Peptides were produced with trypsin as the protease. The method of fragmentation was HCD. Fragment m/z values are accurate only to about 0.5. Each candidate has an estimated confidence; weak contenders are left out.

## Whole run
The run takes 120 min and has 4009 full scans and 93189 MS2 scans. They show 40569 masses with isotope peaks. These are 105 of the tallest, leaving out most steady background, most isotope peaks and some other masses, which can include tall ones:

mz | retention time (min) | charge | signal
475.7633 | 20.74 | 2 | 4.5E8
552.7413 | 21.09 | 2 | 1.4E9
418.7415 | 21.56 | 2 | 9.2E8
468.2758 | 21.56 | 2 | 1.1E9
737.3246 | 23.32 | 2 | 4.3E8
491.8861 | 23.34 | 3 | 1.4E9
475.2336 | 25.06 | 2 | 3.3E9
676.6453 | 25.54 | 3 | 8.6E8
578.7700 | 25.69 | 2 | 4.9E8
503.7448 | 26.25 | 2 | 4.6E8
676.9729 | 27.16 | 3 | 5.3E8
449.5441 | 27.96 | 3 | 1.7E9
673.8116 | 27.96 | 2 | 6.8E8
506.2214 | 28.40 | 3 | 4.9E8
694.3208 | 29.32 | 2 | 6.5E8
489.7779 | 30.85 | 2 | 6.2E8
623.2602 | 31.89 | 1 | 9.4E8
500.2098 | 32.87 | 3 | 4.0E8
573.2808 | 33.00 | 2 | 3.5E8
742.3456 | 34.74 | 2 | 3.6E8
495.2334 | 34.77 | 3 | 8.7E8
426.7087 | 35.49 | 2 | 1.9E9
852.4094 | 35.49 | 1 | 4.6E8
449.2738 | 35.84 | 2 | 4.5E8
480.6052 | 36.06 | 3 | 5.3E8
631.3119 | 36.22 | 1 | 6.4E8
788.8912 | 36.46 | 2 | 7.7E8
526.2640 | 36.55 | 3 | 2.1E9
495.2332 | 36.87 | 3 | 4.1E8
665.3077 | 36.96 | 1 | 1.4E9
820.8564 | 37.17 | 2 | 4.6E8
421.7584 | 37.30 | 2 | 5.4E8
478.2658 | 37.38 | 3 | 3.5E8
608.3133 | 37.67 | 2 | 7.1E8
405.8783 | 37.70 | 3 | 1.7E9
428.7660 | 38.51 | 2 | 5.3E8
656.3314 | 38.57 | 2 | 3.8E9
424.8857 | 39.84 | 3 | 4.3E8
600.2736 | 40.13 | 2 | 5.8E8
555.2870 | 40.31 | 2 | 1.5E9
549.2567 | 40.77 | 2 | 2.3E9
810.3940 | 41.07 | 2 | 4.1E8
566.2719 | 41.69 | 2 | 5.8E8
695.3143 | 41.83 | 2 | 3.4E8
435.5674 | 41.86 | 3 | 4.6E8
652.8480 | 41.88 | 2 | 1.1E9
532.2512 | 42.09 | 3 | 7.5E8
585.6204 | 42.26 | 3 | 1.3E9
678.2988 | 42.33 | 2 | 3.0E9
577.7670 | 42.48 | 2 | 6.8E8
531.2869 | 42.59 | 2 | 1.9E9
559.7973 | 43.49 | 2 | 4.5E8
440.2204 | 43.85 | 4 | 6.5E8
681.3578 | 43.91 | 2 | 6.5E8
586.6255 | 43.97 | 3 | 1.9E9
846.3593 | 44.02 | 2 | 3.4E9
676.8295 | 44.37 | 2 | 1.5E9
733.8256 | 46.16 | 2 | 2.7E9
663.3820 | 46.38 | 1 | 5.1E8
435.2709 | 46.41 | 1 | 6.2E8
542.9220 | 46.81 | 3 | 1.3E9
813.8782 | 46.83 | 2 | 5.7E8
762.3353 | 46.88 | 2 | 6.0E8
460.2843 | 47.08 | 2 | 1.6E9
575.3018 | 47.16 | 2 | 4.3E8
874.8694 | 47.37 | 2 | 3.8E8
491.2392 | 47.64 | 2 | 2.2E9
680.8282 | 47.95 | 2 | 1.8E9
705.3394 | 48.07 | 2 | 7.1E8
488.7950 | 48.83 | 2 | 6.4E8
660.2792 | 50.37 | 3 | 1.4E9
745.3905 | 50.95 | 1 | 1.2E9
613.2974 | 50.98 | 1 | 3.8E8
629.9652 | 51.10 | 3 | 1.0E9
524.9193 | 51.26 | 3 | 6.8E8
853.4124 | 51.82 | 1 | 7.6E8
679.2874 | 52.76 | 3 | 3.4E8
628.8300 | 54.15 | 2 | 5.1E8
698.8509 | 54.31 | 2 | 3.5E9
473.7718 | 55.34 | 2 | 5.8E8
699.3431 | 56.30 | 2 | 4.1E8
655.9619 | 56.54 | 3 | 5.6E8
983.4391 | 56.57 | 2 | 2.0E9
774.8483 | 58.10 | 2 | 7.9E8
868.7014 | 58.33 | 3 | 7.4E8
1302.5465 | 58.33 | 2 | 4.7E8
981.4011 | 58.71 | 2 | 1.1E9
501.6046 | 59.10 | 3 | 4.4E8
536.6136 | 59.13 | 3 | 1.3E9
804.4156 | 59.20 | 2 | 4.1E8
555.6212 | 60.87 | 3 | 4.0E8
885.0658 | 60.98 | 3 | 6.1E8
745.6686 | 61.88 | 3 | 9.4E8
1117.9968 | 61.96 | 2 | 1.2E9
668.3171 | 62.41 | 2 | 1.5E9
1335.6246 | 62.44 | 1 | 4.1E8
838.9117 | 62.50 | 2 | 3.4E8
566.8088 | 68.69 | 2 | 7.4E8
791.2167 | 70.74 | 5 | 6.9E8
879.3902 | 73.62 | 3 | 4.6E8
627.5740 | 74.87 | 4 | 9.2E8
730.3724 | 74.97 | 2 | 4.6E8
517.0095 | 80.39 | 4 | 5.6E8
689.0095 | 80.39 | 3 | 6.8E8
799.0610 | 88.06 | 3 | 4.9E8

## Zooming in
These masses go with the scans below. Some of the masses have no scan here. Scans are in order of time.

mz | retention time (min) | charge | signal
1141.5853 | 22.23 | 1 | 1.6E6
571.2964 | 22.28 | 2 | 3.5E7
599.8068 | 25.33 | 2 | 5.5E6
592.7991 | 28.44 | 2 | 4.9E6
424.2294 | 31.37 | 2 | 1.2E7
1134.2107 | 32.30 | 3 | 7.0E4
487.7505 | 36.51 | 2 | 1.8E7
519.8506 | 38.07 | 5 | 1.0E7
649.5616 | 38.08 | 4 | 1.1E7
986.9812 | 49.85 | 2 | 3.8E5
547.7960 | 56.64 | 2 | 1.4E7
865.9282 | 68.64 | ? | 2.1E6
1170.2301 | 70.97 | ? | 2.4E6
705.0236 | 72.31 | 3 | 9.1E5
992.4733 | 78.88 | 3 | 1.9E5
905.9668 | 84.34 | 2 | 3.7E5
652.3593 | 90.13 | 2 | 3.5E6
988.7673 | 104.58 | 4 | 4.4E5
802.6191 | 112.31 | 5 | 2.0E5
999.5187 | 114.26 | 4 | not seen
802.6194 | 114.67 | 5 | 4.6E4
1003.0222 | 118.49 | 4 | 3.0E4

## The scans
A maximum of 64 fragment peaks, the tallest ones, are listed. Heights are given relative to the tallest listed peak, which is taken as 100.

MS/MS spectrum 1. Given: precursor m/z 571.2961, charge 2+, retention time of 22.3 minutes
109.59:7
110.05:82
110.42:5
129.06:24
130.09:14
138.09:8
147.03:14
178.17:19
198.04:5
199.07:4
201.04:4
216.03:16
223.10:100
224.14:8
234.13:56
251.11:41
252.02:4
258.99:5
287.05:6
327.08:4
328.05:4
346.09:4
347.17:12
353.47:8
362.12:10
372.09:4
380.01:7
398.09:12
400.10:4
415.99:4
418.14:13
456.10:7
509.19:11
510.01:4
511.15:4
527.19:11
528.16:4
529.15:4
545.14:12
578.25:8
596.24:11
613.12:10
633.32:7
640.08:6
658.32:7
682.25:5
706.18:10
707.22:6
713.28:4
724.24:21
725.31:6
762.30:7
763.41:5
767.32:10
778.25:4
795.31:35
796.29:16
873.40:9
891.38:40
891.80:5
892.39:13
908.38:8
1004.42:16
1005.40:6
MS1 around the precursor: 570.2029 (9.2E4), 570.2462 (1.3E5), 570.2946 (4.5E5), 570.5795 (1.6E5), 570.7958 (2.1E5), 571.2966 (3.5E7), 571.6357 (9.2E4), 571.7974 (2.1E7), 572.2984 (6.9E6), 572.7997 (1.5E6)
Top hit: HIEESQALSK (prob. 99%)
Fragment ions: 223.10 = a_2 | 234.13 = y_2 | 251.11 = b_2 | 891.38 = y_8 | 795.31 = b_7 | 129.06 = y_1-H2O | 724.24 = b_6 | 1004.42 = y_9 | 216.03 = y_2-H2O | 796.29 = b_7 isotope | 147.03 = y_1 | 418.14 = y_4 | 347.17 = y_3 | 398.09 = b_7(2+) | 509.19 = b_4 | 596.24 = b_5 | 362.12 = b_3-H2O | 706.18 = b_6-H2O | 767.32 = a_7 | 873.40 = y_8-H2O | 908.38 = b_8 | 578.25 = b_5-H2O | 633.32 = y_6 | 380.01 = b_3 | 762.30 = y_7 | 725.31 = b_6 isotope | 1005.40 = y_9 isotope | 510.01 = b_4 isotope | 778.25 = b_7-NH3

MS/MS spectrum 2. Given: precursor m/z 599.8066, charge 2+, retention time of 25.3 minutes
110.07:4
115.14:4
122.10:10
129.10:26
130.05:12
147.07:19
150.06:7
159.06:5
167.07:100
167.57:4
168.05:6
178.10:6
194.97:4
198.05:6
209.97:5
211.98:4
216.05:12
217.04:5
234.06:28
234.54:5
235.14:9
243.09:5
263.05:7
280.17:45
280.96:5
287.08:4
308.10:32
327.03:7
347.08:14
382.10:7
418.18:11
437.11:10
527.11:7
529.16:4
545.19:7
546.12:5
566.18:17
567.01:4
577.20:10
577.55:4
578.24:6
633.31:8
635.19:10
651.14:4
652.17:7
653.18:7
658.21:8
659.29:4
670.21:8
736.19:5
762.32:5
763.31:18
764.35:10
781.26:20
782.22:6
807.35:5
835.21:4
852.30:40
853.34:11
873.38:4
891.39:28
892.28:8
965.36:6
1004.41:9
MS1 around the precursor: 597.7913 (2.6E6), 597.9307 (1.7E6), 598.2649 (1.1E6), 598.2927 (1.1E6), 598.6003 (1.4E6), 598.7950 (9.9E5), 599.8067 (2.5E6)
Top hit: H[Carbamidomethyl]IEESQALSK (prob. 45%) or [Carbamidomethyl]-HIEESQALSK (prob. 45%)
These differ only in where the modification sits.
Fragment ions for the leading candidate: 167.07 = a_1 | 280.17 = a_2 | 852.30 = b_7 | 308.10 = b_2 | 234.06 = y_2 | 891.39 = y_8 | 129.10 = y_1-H2O | 781.26 = b_6 | 147.07 = y_1 | 763.31 = b_6-H2O | 566.18 = b_4 | 347.08 = y_3 | 216.05 = y_2-H2O | 418.18 = y_4 | 853.34 = b_7 isotope | 437.11 = b_3 | 764.35 = b_6-H2O isotope | 635.19 = b_5-H2O | 1004.41 = y_9 | 892.28 = y_8 isotope | 633.31 = y_6 | 653.18 = b_5 | 965.36 = b_8 | 782.22 = b_6 isotope | 762.32 = y_7 | 835.21 = b_7-NH3 | 873.38 = y_8-H2O | 529.16 = y_5-NH3 | 567.01 = b_4 isotope

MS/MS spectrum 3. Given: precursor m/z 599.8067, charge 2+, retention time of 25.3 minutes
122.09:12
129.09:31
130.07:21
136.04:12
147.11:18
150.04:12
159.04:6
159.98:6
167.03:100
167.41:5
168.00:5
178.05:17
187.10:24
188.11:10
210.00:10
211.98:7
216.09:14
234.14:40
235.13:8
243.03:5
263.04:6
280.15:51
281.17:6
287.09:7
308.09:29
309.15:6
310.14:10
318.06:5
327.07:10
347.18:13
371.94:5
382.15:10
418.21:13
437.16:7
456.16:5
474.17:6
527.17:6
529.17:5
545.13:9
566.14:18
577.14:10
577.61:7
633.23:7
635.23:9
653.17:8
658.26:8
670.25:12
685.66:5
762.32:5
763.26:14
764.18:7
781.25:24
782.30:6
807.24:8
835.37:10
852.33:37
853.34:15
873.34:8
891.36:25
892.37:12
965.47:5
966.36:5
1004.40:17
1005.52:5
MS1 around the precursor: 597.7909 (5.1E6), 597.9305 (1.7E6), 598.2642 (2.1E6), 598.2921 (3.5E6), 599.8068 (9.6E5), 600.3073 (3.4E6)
Against scan 1, the neutral mass is about 57.02 Da heavier. Recurring here: that scan's y_1, y_2, y_3, y_4, y_6, y_7, y_8 and y_9. Shifted by that mass: scan 1's b_2 to 308.09, b_3 to 437.16, b_4 to 566.14, b_5 to 653.17, b_6 to 781.25.
Top hit: H[Carbamidomethyl]IEESQALSK (prob. 55%) or [Carbamidomethyl]-HIEESQALSK (prob. 35%)
These differ only in where the modification sits.
Fragment ions for the leading candidate: 167.03 = a_1 | 280.15 = a_2 | 234.14 = y_2 | 852.33 = b_7 | 129.09 = y_1-H2O | 308.09 = b_2 | 891.36 = y_8 | 781.25 = b_6 | 147.11 = y_1 | 566.14 = b_4 | 1004.40 = y_9 | 853.34 = b_7 isotope | 763.26 = b_6-H2O | 216.09 = y_2-H2O | 418.21 = y_4 | 347.18 = y_3 | 892.37 = y_8 isotope | 327.07 = b_5(2+) | 835.37 = b_7-NH3 | 382.15 = y_7(2+) or b_6-H2O(2+) | 635.23 = b_5-H2O | 653.17 = b_5 | 873.34 = y_8-H2O | 437.16 = b_3 | 633.23 = y_6 | 782.30 = b_6 isotope | 1005.52 = y_9 isotope | 762.32 = y_7 | 529.17 = y_5-NH3 | 965.47 = b_8

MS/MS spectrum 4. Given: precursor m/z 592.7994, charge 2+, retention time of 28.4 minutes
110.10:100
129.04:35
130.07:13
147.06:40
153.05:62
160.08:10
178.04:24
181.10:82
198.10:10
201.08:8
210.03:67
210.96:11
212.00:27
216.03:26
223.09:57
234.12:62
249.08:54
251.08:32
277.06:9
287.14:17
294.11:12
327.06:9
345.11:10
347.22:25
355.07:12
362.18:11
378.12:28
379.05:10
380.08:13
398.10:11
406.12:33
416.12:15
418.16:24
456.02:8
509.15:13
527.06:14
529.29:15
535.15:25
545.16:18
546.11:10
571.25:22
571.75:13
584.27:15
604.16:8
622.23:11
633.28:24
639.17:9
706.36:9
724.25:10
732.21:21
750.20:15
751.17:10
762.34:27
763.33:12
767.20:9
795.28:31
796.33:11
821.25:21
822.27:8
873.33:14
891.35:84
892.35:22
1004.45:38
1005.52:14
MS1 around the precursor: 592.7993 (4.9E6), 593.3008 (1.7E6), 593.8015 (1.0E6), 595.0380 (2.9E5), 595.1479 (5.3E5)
Against scan 1, the neutral mass is about 43.01 Da heavier. Recurring here: scan 1's y_1, y_2, y_3, y_4, y_6, y_7, y_8 and y_9. Shifted by that mass: scan 1's b_2 to 294.11, b_5 to 639.17, b_6 to 767.20.
Top hit: [Carbamyl]-HIEESQALSK (prob. 90%)
Fragment ions: 110.10 = H immonium | 891.35 = y_8 | 181.10 = b_1 | 234.12 = y_2 | 153.05 = a_1 | 147.06 = y_1 | 1004.45 = y_9 | 129.04 = y_1-H2O | 762.34 = y_7 | 216.03 = y_2-H2O | 347.22 = y_3 | 633.28 = y_6 | 418.16 = y_4 | 892.35 = y_8 isotope | 821.25 = b_7-NH3 | 750.20 = b_6-NH3 | 529.29 = y_5-NH3 | 1005.52 = y_9 isotope | 873.33 = y_8-H2O | 294.11 = b_2 | 763.33 = y_7 isotope | 767.20 = b_6 | 639.17 = b_5 | 822.27 = b_7-NH3 isotope

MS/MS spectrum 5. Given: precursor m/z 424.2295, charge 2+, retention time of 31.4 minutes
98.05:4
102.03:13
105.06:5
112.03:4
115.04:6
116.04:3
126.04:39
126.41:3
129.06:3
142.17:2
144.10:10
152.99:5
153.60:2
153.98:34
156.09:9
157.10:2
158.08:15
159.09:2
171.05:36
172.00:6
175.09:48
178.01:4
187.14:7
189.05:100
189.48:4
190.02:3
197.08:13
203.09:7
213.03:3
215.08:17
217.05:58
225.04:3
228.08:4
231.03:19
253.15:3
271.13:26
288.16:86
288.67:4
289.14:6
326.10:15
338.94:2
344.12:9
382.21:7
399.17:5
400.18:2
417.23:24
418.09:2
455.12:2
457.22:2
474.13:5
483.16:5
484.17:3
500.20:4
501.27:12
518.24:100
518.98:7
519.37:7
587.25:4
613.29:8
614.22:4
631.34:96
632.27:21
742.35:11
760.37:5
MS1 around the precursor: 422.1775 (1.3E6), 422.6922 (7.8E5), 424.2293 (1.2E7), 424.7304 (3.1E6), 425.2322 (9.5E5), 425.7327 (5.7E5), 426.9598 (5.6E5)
Top hit: SEITELR (prob. 99%)
Fragment ions: 518.24 = y_4 | 189.05 = a_2 | 631.34 = y_5 | 288.16 = y_2 | 217.05 = b_2 | 175.09 = y_1 | 271.13 = y_2-NH3 | 417.23 = y_3 | 632.27 = y_5 isotope | 158.08 = y_1-NH3 | 501.27 = y_4-NH3 | 742.35 = y_6-H2O | 613.29 = y_5-H2O | 760.37 = y_6 | 399.17 = y_3-H2O | 500.20 = y_4-H2O | 418.09 = y_3 isotope

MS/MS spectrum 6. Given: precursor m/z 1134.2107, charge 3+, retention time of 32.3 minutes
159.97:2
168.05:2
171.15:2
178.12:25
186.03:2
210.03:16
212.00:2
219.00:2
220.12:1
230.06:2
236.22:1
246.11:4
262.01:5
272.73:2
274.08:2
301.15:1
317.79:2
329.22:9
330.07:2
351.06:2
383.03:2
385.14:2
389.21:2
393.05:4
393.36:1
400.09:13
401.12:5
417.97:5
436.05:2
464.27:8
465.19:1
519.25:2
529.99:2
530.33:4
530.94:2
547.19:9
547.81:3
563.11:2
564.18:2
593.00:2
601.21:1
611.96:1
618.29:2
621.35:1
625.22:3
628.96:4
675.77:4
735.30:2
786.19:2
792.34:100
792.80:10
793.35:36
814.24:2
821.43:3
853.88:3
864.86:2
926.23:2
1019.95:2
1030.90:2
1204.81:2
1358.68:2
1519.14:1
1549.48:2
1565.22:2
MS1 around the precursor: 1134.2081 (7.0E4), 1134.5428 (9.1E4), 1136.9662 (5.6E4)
Top hit: unassigned

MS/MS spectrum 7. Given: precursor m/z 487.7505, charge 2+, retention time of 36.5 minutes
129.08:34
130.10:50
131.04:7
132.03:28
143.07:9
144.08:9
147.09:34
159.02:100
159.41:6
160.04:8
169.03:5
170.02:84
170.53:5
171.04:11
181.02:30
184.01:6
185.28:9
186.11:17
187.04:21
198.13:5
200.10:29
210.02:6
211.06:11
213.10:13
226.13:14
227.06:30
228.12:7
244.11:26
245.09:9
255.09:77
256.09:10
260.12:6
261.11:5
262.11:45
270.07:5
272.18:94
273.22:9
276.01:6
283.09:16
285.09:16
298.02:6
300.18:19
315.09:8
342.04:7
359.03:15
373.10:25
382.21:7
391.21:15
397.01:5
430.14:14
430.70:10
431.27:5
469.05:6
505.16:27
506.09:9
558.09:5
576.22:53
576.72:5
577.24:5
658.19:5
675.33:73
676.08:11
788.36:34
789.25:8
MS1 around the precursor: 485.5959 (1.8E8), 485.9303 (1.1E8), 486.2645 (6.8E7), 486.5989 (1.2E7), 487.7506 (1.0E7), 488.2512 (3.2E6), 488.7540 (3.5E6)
Top hit: WLVANEDK (prob. 99%)
Fragment ions: 272.18 = a_2 | 675.33 = y_6 | 576.22 = y_5 | 130.10 = y_1-NH3 | 262.11 = y_2 | 147.09 = y_1 | 788.36 = y_7 | 129.08 = y_1-H2O | 505.16 = y_4 | 244.11 = y_2-H2O or y_4-H2O(2+) | 300.18 = b_2 | 391.21 = y_3 | 506.09 = y_4 isotope | 789.25 = y_7 isotope | 382.21 = b_3-NH3 | 658.19 = y_6-NH3

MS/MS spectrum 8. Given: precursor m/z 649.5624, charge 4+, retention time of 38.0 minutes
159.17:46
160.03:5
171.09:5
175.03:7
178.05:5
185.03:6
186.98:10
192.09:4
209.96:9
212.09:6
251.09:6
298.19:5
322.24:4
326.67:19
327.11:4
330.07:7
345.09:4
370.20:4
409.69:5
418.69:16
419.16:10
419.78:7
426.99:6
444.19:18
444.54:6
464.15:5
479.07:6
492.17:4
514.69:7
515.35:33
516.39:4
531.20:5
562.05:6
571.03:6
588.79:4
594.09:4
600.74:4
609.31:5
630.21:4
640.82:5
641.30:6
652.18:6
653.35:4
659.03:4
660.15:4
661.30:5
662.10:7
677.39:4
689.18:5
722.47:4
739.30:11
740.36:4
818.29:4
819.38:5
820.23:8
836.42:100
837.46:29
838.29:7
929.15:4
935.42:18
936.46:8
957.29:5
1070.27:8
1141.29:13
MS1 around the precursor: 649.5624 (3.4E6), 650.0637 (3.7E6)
Top hit: KSVDDYQEC[Carbamidomethyl]YLAM[Carbamidomethyl]VPSHAVVAR (prob. 50%) or [Carbamidomethyl]-KSVDDYQEC[Carbamidomethyl]YLAMVPSHAVVAR (prob. 10%)
These differ only in where the modification sits.
Fragment ions for the leading candidate: 836.42 = y_8 | 515.35 = y_5 | 837.46 = y_8 isotope | 326.67 = y_6(2+) | 444.19 = y_4 | 935.42 = y_9 | 418.69 = b_7(2+) or y_8(2+) | 1141.29 = y_19(2+) | 739.30 = y_7 | 936.46 = y_9 isotope | 175.03 = y_1 | 345.09 = y_3 | 516.39 = y_5 isotope | 740.36 = y_7 isotope

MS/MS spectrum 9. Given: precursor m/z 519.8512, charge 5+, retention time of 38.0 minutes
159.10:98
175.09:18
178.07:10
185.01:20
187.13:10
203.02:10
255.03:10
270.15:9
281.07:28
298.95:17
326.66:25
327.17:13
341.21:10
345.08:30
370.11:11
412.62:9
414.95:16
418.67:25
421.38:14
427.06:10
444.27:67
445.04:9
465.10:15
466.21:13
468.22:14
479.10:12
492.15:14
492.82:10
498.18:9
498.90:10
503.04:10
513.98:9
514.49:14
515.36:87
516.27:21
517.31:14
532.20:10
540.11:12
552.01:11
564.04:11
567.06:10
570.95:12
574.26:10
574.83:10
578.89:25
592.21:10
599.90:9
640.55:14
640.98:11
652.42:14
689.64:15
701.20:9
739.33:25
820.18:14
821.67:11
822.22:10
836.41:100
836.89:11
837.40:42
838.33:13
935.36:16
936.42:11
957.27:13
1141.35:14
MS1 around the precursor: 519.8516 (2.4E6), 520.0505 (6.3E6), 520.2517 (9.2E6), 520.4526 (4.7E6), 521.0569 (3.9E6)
Top hit: [Carbamidomethyl]-KSVDDYQEC[Carbamidomethyl]YLAMVPSHAVVAR (prob. 20%) or KSVDDYQEC[Carbamidomethyl]YLAM[Carbamidomethyl]VPSHAVVAR (prob. 15%)
These differ only in where the modification sits.
Fragment ions for the leading candidate: 836.41 = y_8 | 515.36 = y_5 | 444.27 = y_4 | 345.08 = y_3 | 326.66 = y_6(2+) | 739.33 = y_7 | 418.67 = y_8(2+) | 516.27 = y_5 isotope | 175.09 = y_1 | 935.36 = y_9 | 468.22 = y_9(2+) | 652.42 = y_6 | 936.42 = y_9 isotope | 574.26 = a_5

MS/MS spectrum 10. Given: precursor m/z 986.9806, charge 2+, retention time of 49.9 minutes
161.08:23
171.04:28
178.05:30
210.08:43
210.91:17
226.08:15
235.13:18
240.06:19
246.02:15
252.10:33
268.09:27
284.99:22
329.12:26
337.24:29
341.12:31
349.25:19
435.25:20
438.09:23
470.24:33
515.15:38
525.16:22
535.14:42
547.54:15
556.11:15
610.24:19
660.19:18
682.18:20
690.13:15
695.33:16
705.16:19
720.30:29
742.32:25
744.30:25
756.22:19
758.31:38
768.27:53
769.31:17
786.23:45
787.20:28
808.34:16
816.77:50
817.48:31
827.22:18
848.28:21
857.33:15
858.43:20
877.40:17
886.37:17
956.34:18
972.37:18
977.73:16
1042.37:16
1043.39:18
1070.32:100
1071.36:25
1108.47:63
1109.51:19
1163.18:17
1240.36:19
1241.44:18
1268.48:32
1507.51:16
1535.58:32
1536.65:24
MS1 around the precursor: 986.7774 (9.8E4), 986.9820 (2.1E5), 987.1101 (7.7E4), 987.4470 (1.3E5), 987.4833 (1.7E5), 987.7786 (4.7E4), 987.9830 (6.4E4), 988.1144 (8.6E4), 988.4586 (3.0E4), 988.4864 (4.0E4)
Top hit: Q[Ammonia-loss]QTPPGLC[Carbamidomethyl]PLAGNSVHADK (prob. 20%) or QQ[Ammonia-loss]TPPGLC[Carbamidomethyl]PLAGNSVHADK (prob. 20%)
These differ only in where the modification sits.
Fragment ions for the leading candidate: 1108.47 = y_11 | 768.27 = y_15(2+) | 816.77 = y_16(2+) | 535.14 = b_5 | 470.24 = y_4 | 1268.48 = y_12 | 1535.58 = y_15 | 341.12 = b_3 | 720.30 = y_14(2+) | 1536.65 = y_15 isotope | 438.09 = b_4 | 848.28 = b_8-NH3 | 240.06 = b_2 | 705.16 = b_7 | 1109.51 = y_11 isotope | 827.22 = y_8 | 977.73 = p-H2O(2+)

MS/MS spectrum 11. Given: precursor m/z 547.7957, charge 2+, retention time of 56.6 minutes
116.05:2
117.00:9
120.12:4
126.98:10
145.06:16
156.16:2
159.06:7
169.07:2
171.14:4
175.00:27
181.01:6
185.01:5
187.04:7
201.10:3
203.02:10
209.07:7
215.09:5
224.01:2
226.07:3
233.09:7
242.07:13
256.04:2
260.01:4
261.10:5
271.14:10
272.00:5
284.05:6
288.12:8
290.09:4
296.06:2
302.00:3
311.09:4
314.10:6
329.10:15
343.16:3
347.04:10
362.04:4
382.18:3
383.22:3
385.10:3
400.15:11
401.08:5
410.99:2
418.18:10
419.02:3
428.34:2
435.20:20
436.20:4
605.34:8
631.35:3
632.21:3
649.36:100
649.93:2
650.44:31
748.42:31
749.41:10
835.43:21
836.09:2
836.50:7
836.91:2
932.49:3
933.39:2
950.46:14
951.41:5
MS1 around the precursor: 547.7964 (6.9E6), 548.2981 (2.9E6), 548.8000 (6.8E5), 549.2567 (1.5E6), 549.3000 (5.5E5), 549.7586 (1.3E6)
Top hit: GSDSVTIFLR (prob. 99%)
Fragment ions: 649.36 = y_5 | 748.42 = y_6 | 175.00 = y_1 | 835.43 = y_7 | 435.20 = y_3 | 145.06 = b_2 | 329.10 = b_4-H2O | 950.46 = y_8 | 242.07 = b_3-H2O | 126.98 = b_2-H2O | 749.41 = y_6 isotope | 347.04 = b_4 | 271.14 = y_2-NH3 | 117.00 = a_2 | 288.12 = y_2 | 951.41 = y_8 isotope | 436.20 = y_3 isotope | 120.12 = F immonium | 260.01 = b_3 | 932.49 = y_8-H2O | 631.35 = y_5-H2O

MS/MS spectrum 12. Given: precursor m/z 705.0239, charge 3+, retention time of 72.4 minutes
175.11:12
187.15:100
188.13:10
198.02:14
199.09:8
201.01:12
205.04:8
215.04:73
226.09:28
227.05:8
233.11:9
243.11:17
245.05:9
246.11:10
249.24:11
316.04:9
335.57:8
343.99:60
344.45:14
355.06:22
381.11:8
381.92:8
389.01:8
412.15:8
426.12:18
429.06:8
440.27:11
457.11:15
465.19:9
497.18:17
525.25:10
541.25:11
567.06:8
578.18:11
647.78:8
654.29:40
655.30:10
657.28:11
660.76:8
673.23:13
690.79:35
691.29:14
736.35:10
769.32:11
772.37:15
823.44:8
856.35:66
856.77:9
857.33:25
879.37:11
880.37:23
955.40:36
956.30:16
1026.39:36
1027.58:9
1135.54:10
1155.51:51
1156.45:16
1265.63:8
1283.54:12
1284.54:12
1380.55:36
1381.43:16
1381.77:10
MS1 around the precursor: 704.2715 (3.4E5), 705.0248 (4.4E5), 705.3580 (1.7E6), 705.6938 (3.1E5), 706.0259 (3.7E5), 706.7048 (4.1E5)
Top hit: DVELLYPQEAVSDLTQHR (prob. 99%)
Fragment ions: 187.15 = a_2 | 215.04 = b_2 | 856.35 = y_7 | 343.99 = b_3 | 1155.51 = y_10 | 654.29 = y_5 | 955.40 = y_8 | 1026.39 = y_9 | 1380.55 = y_12 | 690.79 = y_12(2+) | 1156.45 = y_10 isotope | 956.30 = y_8 isotope | 1381.43 = y_12 isotope | 772.37 = y_13(2+) | 457.11 = b_4 | 673.23 = b_12(2+) | 1284.54 = y_11 isotope | 1283.54 = y_11 | 175.11 = y_1 | 769.32 = y_6 | 541.25 = y_4 | 440.27 = y_3 | 578.18 = y_10(2+) | 655.30 = y_5 isotope | 316.04 = a_3 | 1027.58 = y_9 isotope | 660.76 = y_17-H2O(3+) | 1265.63 = y_11-H2O

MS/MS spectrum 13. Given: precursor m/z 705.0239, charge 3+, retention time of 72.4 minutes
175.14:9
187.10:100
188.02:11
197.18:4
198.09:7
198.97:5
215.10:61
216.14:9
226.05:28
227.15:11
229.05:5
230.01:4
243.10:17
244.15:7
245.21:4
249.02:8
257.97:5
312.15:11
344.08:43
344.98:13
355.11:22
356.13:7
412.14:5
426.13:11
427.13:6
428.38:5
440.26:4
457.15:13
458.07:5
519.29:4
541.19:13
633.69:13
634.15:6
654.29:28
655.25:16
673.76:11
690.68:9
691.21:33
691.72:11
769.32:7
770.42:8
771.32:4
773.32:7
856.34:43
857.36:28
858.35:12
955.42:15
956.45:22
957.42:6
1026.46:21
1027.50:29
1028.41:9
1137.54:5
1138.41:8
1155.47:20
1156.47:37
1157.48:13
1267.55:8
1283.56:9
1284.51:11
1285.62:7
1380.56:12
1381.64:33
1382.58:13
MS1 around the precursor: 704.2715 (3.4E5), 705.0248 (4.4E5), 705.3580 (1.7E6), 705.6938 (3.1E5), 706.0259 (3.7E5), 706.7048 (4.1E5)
The same precursor as scan 12 and at about the same time. The peaks in common include that scan's y_6, y_7, y_8, y_9, y_10, y_11, y_12 and y_12(2+).
Top hit: DVELLYPQEAVSDLTQHR (prob. 99%)
Fragment ions: 187.10 = a_2 | 215.10 = b_2 | 856.34 = y_7 | 344.08 = b_3 | 691.21 = y_12(2+) | 654.29 = y_5 | 857.36 = y_7 isotope | 1026.46 = y_9 | 1155.47 = y_10 | 955.42 = y_8 | 541.19 = y_4 | 457.15 = b_4 | 1380.56 = y_12 | 312.15 = y_2 | 175.14 = y_1 | 1283.56 = y_11 | 769.32 = y_6 | 458.07 = b_4 isotope | 229.05 = b_4(2+) | 1137.54 = y_10-H2O | 440.26 = y_3

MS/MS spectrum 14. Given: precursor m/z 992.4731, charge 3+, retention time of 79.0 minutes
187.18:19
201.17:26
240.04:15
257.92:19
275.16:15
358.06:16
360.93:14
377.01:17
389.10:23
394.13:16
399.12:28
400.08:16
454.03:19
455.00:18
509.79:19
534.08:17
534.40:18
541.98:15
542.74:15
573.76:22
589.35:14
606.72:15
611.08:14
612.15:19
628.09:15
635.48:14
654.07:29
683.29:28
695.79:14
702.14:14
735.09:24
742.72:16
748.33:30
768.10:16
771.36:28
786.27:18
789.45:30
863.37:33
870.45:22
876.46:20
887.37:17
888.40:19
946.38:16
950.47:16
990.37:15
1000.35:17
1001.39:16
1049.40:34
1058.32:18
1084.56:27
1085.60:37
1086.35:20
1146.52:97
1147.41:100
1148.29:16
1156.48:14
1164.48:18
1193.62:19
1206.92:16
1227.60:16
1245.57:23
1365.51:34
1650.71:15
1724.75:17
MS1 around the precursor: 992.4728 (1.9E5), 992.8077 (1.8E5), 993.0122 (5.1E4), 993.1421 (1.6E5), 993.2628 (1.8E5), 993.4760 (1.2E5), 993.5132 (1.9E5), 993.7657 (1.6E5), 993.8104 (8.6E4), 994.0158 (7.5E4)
Top hit: AEGNGNM[Carbamidomethyl]HITLC[Carbamidomethyl]DFIVPWDTLSATQK (prob. 15%) or AEGNGNMH[Carbamidomethyl]ITLC[Carbamidomethyl]DFIVPWDTLSATQK (prob. 15%)
These differ only in where the modification sits.
Fragment ions for the leading candidate: 1146.52 = y_10 | 1049.40 = y_9 | 863.37 = y_8 | 748.33 = y_7 | 201.17 = b_2 | 1245.57 = y_11 | 573.76 = y_10(2+) | 257.92 = b_3 | 534.08 = y_5 | 358.06 = y_3-H2O | 1227.60 = y_11-H2O | 275.16 = y_2 | 541.98 = b_10(2+) | 240.04 = b_3-H2O | 1156.48 = b_20-NH3(2+) or b_20-H2O(2+)

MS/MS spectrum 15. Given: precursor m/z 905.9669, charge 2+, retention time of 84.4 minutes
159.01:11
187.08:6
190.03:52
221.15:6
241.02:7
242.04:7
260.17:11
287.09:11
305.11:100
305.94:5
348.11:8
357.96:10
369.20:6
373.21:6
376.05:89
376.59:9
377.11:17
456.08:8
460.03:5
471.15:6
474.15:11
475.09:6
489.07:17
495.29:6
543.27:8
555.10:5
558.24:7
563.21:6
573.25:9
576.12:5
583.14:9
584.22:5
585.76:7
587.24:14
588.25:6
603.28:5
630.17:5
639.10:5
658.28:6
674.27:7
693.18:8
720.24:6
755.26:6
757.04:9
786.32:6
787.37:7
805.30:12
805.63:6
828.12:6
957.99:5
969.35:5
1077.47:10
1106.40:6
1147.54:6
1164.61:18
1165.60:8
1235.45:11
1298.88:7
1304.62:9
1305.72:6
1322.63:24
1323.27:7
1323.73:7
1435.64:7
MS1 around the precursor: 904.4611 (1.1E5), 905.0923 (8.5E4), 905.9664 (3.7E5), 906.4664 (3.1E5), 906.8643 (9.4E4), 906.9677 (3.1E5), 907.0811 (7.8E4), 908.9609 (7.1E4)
Top hit: MDELSASNGTFALTLLK (prob. 99%)
Fragment ions: 376.05 = b_3 | 1322.63 = y_13 | 1164.61 = y_11 | 489.07 = b_4 | 587.24 = y_5 | 805.30 = y_7 | 1235.45 = y_12 | 474.15 = y_4 | 260.17 = y_2 | 1077.47 = y_10 | 357.96 = b_3-H2O | 583.14 = y_11(2+) | 1304.62 = y_13-H2O | 1165.60 = y_11 isotope | 348.11 = a_3 | 456.08 = y_4-H2O | 787.37 = y_7-H2O | 242.04 = y_2-H2O | 558.24 = b_5-H2O | 1435.64 = y_14 | 658.28 = y_6 | 1147.54 = y_11-NH3 | 588.25 = y_5 isotope | 373.21 = y_3 | 471.15 = b_4-H2O | 576.12 = b_5

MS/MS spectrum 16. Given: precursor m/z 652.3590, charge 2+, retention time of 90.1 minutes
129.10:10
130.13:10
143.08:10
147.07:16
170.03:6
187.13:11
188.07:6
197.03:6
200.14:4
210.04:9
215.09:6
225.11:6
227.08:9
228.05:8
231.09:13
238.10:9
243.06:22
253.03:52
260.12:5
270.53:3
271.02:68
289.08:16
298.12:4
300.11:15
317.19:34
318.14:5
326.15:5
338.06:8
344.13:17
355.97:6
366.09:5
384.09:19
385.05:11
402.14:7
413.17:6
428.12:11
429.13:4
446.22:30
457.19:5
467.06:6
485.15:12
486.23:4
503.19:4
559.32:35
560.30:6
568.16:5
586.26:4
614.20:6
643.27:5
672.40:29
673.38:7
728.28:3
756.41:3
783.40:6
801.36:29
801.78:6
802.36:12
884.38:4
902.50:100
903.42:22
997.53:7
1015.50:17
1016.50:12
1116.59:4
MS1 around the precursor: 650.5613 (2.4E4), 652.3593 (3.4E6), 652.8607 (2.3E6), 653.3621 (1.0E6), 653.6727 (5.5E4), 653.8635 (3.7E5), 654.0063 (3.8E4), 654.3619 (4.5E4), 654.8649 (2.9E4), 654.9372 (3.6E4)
Top hit: [Carbamyl]-GSTLTEILEGLK (prob. 85%)
Fragment ions: 902.50 = y_8 | 271.02 = b_3-H2O | 559.32 = y_5 | 317.19 = y_3 | 446.22 = y_4 | 672.40 = y_6 | 801.36 = y_7 | 903.42 = y_8 isotope | 243.06 = y_2-NH3 | 384.09 = b_4-H2O | 1015.50 = y_9 | 147.07 = y_1 | 289.08 = b_3 | 300.11 = y_3-NH3 | 485.15 = b_5-H2O | 1016.50 = y_9 isotope | 130.13 = y_1-NH3 | 129.10 = y_1-H2O | 997.53 = y_9-H2O | 402.14 = b_4 | 673.38 = y_6 isotope | 783.40 = y_7-H2O | 188.07 = b_2 | 560.30 = y_5 isotope | 614.20 = b_6-H2O | 170.03 = b_2-H2O | 260.12 = y_2 | 884.38 = y_8-H2O | 503.19 = b_5 | 1116.59 = y_10

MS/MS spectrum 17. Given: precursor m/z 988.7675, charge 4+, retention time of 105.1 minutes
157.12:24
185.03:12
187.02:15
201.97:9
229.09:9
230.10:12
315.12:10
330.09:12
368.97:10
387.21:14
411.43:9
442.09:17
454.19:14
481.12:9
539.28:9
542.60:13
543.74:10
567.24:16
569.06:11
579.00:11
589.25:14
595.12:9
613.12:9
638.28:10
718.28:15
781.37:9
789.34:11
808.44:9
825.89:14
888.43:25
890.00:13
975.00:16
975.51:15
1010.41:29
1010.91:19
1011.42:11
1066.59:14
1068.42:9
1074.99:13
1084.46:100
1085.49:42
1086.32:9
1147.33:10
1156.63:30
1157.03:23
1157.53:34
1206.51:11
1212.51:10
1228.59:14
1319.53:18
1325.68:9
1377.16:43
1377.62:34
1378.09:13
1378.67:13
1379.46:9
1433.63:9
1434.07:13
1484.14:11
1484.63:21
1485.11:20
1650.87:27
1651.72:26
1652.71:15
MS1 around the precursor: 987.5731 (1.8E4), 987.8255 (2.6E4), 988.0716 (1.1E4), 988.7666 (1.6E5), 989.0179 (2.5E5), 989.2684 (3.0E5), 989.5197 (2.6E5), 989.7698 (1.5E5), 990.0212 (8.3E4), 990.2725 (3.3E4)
Top hit: AISNNEADAVTLDGGLVYEAGLKPNNLKPVVAEFHGTK (prob. 99%)
Fragment ions: 1084.46 = y_10 | 1377.16 = y_26(2+) | 1085.49 = y_10 isotope | 1156.63 = y_21(2+) | 1010.41 = y_19(2+) | 1650.87 = y_15 | 1651.72 = y_15 isotope | 888.43 = y_8 | 157.12 = a_2 | 1484.63 = y_28(2+) | 1319.53 = y_25(2+) | 442.09 = y_4 | 975.00 = y_18(2+) | 718.28 = y_6 | 589.25 = y_5 | 825.89 = y_15(2+) | 1074.99 = y_20(2+) | 890.00 = y_16(2+) | 185.03 = b_2 | 230.10 = y_2-H2O | 789.34 = y_7 | 1206.51 = y_22(2+) | 1212.51 = y_11 | 1433.63 = y_27(2+) | 1325.68 = y_12 | 1068.42 = b_11-H2O

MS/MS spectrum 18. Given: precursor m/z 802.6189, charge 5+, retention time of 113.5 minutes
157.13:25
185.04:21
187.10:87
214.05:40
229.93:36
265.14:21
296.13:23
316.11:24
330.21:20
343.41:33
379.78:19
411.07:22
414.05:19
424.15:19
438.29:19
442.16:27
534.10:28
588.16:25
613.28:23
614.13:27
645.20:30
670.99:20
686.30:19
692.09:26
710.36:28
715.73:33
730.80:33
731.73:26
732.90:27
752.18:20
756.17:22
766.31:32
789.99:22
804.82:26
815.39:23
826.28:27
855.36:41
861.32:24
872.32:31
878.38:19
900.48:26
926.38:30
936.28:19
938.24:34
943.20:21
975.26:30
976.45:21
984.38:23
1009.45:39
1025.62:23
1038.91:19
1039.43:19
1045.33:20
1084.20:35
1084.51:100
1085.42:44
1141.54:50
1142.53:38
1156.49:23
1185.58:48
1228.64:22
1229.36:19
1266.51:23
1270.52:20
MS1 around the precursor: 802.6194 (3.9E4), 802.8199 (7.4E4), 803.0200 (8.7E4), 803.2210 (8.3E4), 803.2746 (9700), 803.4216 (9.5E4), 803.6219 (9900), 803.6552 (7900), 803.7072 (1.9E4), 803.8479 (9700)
Top hit: not identified

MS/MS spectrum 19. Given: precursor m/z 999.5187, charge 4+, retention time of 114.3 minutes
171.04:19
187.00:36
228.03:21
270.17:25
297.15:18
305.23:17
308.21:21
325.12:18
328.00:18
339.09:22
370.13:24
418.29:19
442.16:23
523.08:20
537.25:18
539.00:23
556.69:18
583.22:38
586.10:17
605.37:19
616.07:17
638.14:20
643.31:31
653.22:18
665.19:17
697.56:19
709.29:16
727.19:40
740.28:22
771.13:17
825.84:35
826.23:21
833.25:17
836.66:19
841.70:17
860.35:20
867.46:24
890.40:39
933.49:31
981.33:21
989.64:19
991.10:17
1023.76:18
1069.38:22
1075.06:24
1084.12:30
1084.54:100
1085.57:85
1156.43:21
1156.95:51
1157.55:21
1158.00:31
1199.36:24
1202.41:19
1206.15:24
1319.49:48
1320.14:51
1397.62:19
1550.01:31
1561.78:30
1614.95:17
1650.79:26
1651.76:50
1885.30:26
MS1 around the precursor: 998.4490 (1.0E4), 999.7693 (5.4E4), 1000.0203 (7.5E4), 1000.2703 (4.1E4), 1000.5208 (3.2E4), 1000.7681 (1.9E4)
Top hit: [Carbamyl]-AISNNEADAVTLDGGLVYEAGLKPNNLKPVVAEFHGTK (prob. 30%)
Fragment ions: 1084.54 = y_10 | 1085.57 = y_10 isotope | 1156.95 = y_21(2+) | 1320.14 = y_25(2+) | 890.40 = y_16(2+) | 825.84 = y_15(2+) | 1650.79 = y_15 | 1075.06 = y_20(2+) | 1206.15 = y_22(2+) | 442.16 = y_4 | 228.03 = b_2 | 1397.62 = b_14-NH3 | 297.15 = b_3-H2O | 1023.76 = b_20(2+) | 305.23 = y_3

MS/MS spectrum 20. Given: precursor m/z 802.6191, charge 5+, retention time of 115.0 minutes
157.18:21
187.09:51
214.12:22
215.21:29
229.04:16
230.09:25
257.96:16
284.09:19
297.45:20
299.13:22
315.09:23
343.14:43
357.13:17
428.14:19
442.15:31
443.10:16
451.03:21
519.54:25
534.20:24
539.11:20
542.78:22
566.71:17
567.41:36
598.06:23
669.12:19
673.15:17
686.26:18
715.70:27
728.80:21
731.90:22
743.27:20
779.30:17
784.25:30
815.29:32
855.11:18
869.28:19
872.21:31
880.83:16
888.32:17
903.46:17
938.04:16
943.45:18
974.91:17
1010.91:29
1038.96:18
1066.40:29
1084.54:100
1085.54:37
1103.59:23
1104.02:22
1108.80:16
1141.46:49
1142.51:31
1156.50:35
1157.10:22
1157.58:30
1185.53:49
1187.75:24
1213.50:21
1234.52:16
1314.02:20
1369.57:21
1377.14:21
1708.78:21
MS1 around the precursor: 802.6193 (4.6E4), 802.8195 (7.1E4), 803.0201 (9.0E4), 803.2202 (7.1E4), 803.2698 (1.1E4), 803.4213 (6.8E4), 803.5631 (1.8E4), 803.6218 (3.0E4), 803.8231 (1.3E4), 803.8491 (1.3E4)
Top hit: no reliable match

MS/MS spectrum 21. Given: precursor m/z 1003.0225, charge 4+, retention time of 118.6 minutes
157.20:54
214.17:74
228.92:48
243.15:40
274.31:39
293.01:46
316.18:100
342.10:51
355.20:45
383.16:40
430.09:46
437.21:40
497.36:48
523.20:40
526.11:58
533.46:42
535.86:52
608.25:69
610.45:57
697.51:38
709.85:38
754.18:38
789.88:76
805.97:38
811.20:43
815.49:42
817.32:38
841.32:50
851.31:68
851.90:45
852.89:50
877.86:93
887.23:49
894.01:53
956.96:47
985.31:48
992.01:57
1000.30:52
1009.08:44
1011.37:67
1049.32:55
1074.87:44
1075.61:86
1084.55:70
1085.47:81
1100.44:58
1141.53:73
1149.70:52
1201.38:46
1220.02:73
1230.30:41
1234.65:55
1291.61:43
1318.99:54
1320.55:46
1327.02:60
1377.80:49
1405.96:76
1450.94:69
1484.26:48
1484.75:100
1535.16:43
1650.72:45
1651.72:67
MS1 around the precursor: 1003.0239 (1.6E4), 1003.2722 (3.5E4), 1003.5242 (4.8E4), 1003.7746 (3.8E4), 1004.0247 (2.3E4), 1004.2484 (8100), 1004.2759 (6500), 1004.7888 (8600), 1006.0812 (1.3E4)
Top hit: not identified

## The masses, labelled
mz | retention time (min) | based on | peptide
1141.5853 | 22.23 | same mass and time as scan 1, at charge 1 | HIEESQALSK
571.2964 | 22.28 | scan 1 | HIEESQALSK
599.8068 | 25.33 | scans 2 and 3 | H[Carbamidomethyl]IEESQALSK (site uncertain)
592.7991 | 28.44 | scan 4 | [Carbamyl]-HIEESQALSK
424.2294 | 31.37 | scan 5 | SEITELR
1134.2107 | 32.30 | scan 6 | not assigned
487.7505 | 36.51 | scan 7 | WLVANEDK
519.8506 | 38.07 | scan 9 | [Carbamidomethyl]-KSVDDYQEC[Carbamidomethyl]YLAMVPSHAVVAR (only a guess)
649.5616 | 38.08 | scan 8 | KSVDDYQEC[Carbamidomethyl]YLAM[Carbamidomethyl]VPSHAVVAR (only a guess)
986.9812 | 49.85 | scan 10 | Q[Ammonia-loss]QTPPGLC[Carbamidomethyl]PLAGNSVHADK (only a guess)
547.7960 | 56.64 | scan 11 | GSDSVTIFLR
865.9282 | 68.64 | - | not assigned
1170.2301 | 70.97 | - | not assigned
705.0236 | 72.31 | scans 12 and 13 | DVELLYPQEAVSDLTQHR
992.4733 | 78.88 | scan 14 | AEGNGNM[Carbamidomethyl]HITLC[Carbamidomethyl]DFIVPWDTLSATQK (only a guess)
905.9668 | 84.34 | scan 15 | MDELSASNGTFALTLLK
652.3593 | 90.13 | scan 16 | [Carbamyl]-GSTLTEILEGLK
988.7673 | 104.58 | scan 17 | AISNNEADAVTLDGGLVYEAGLKPNNLKPVVAEFHGTK
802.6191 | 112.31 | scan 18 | not assigned
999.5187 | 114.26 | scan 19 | [Carbamyl]-AISNNEADAVTLDGGLVYEAGLKPNNLKPVVAEFHGTK (only a guess)
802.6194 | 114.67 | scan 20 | not assigned
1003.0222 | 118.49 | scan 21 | not assigned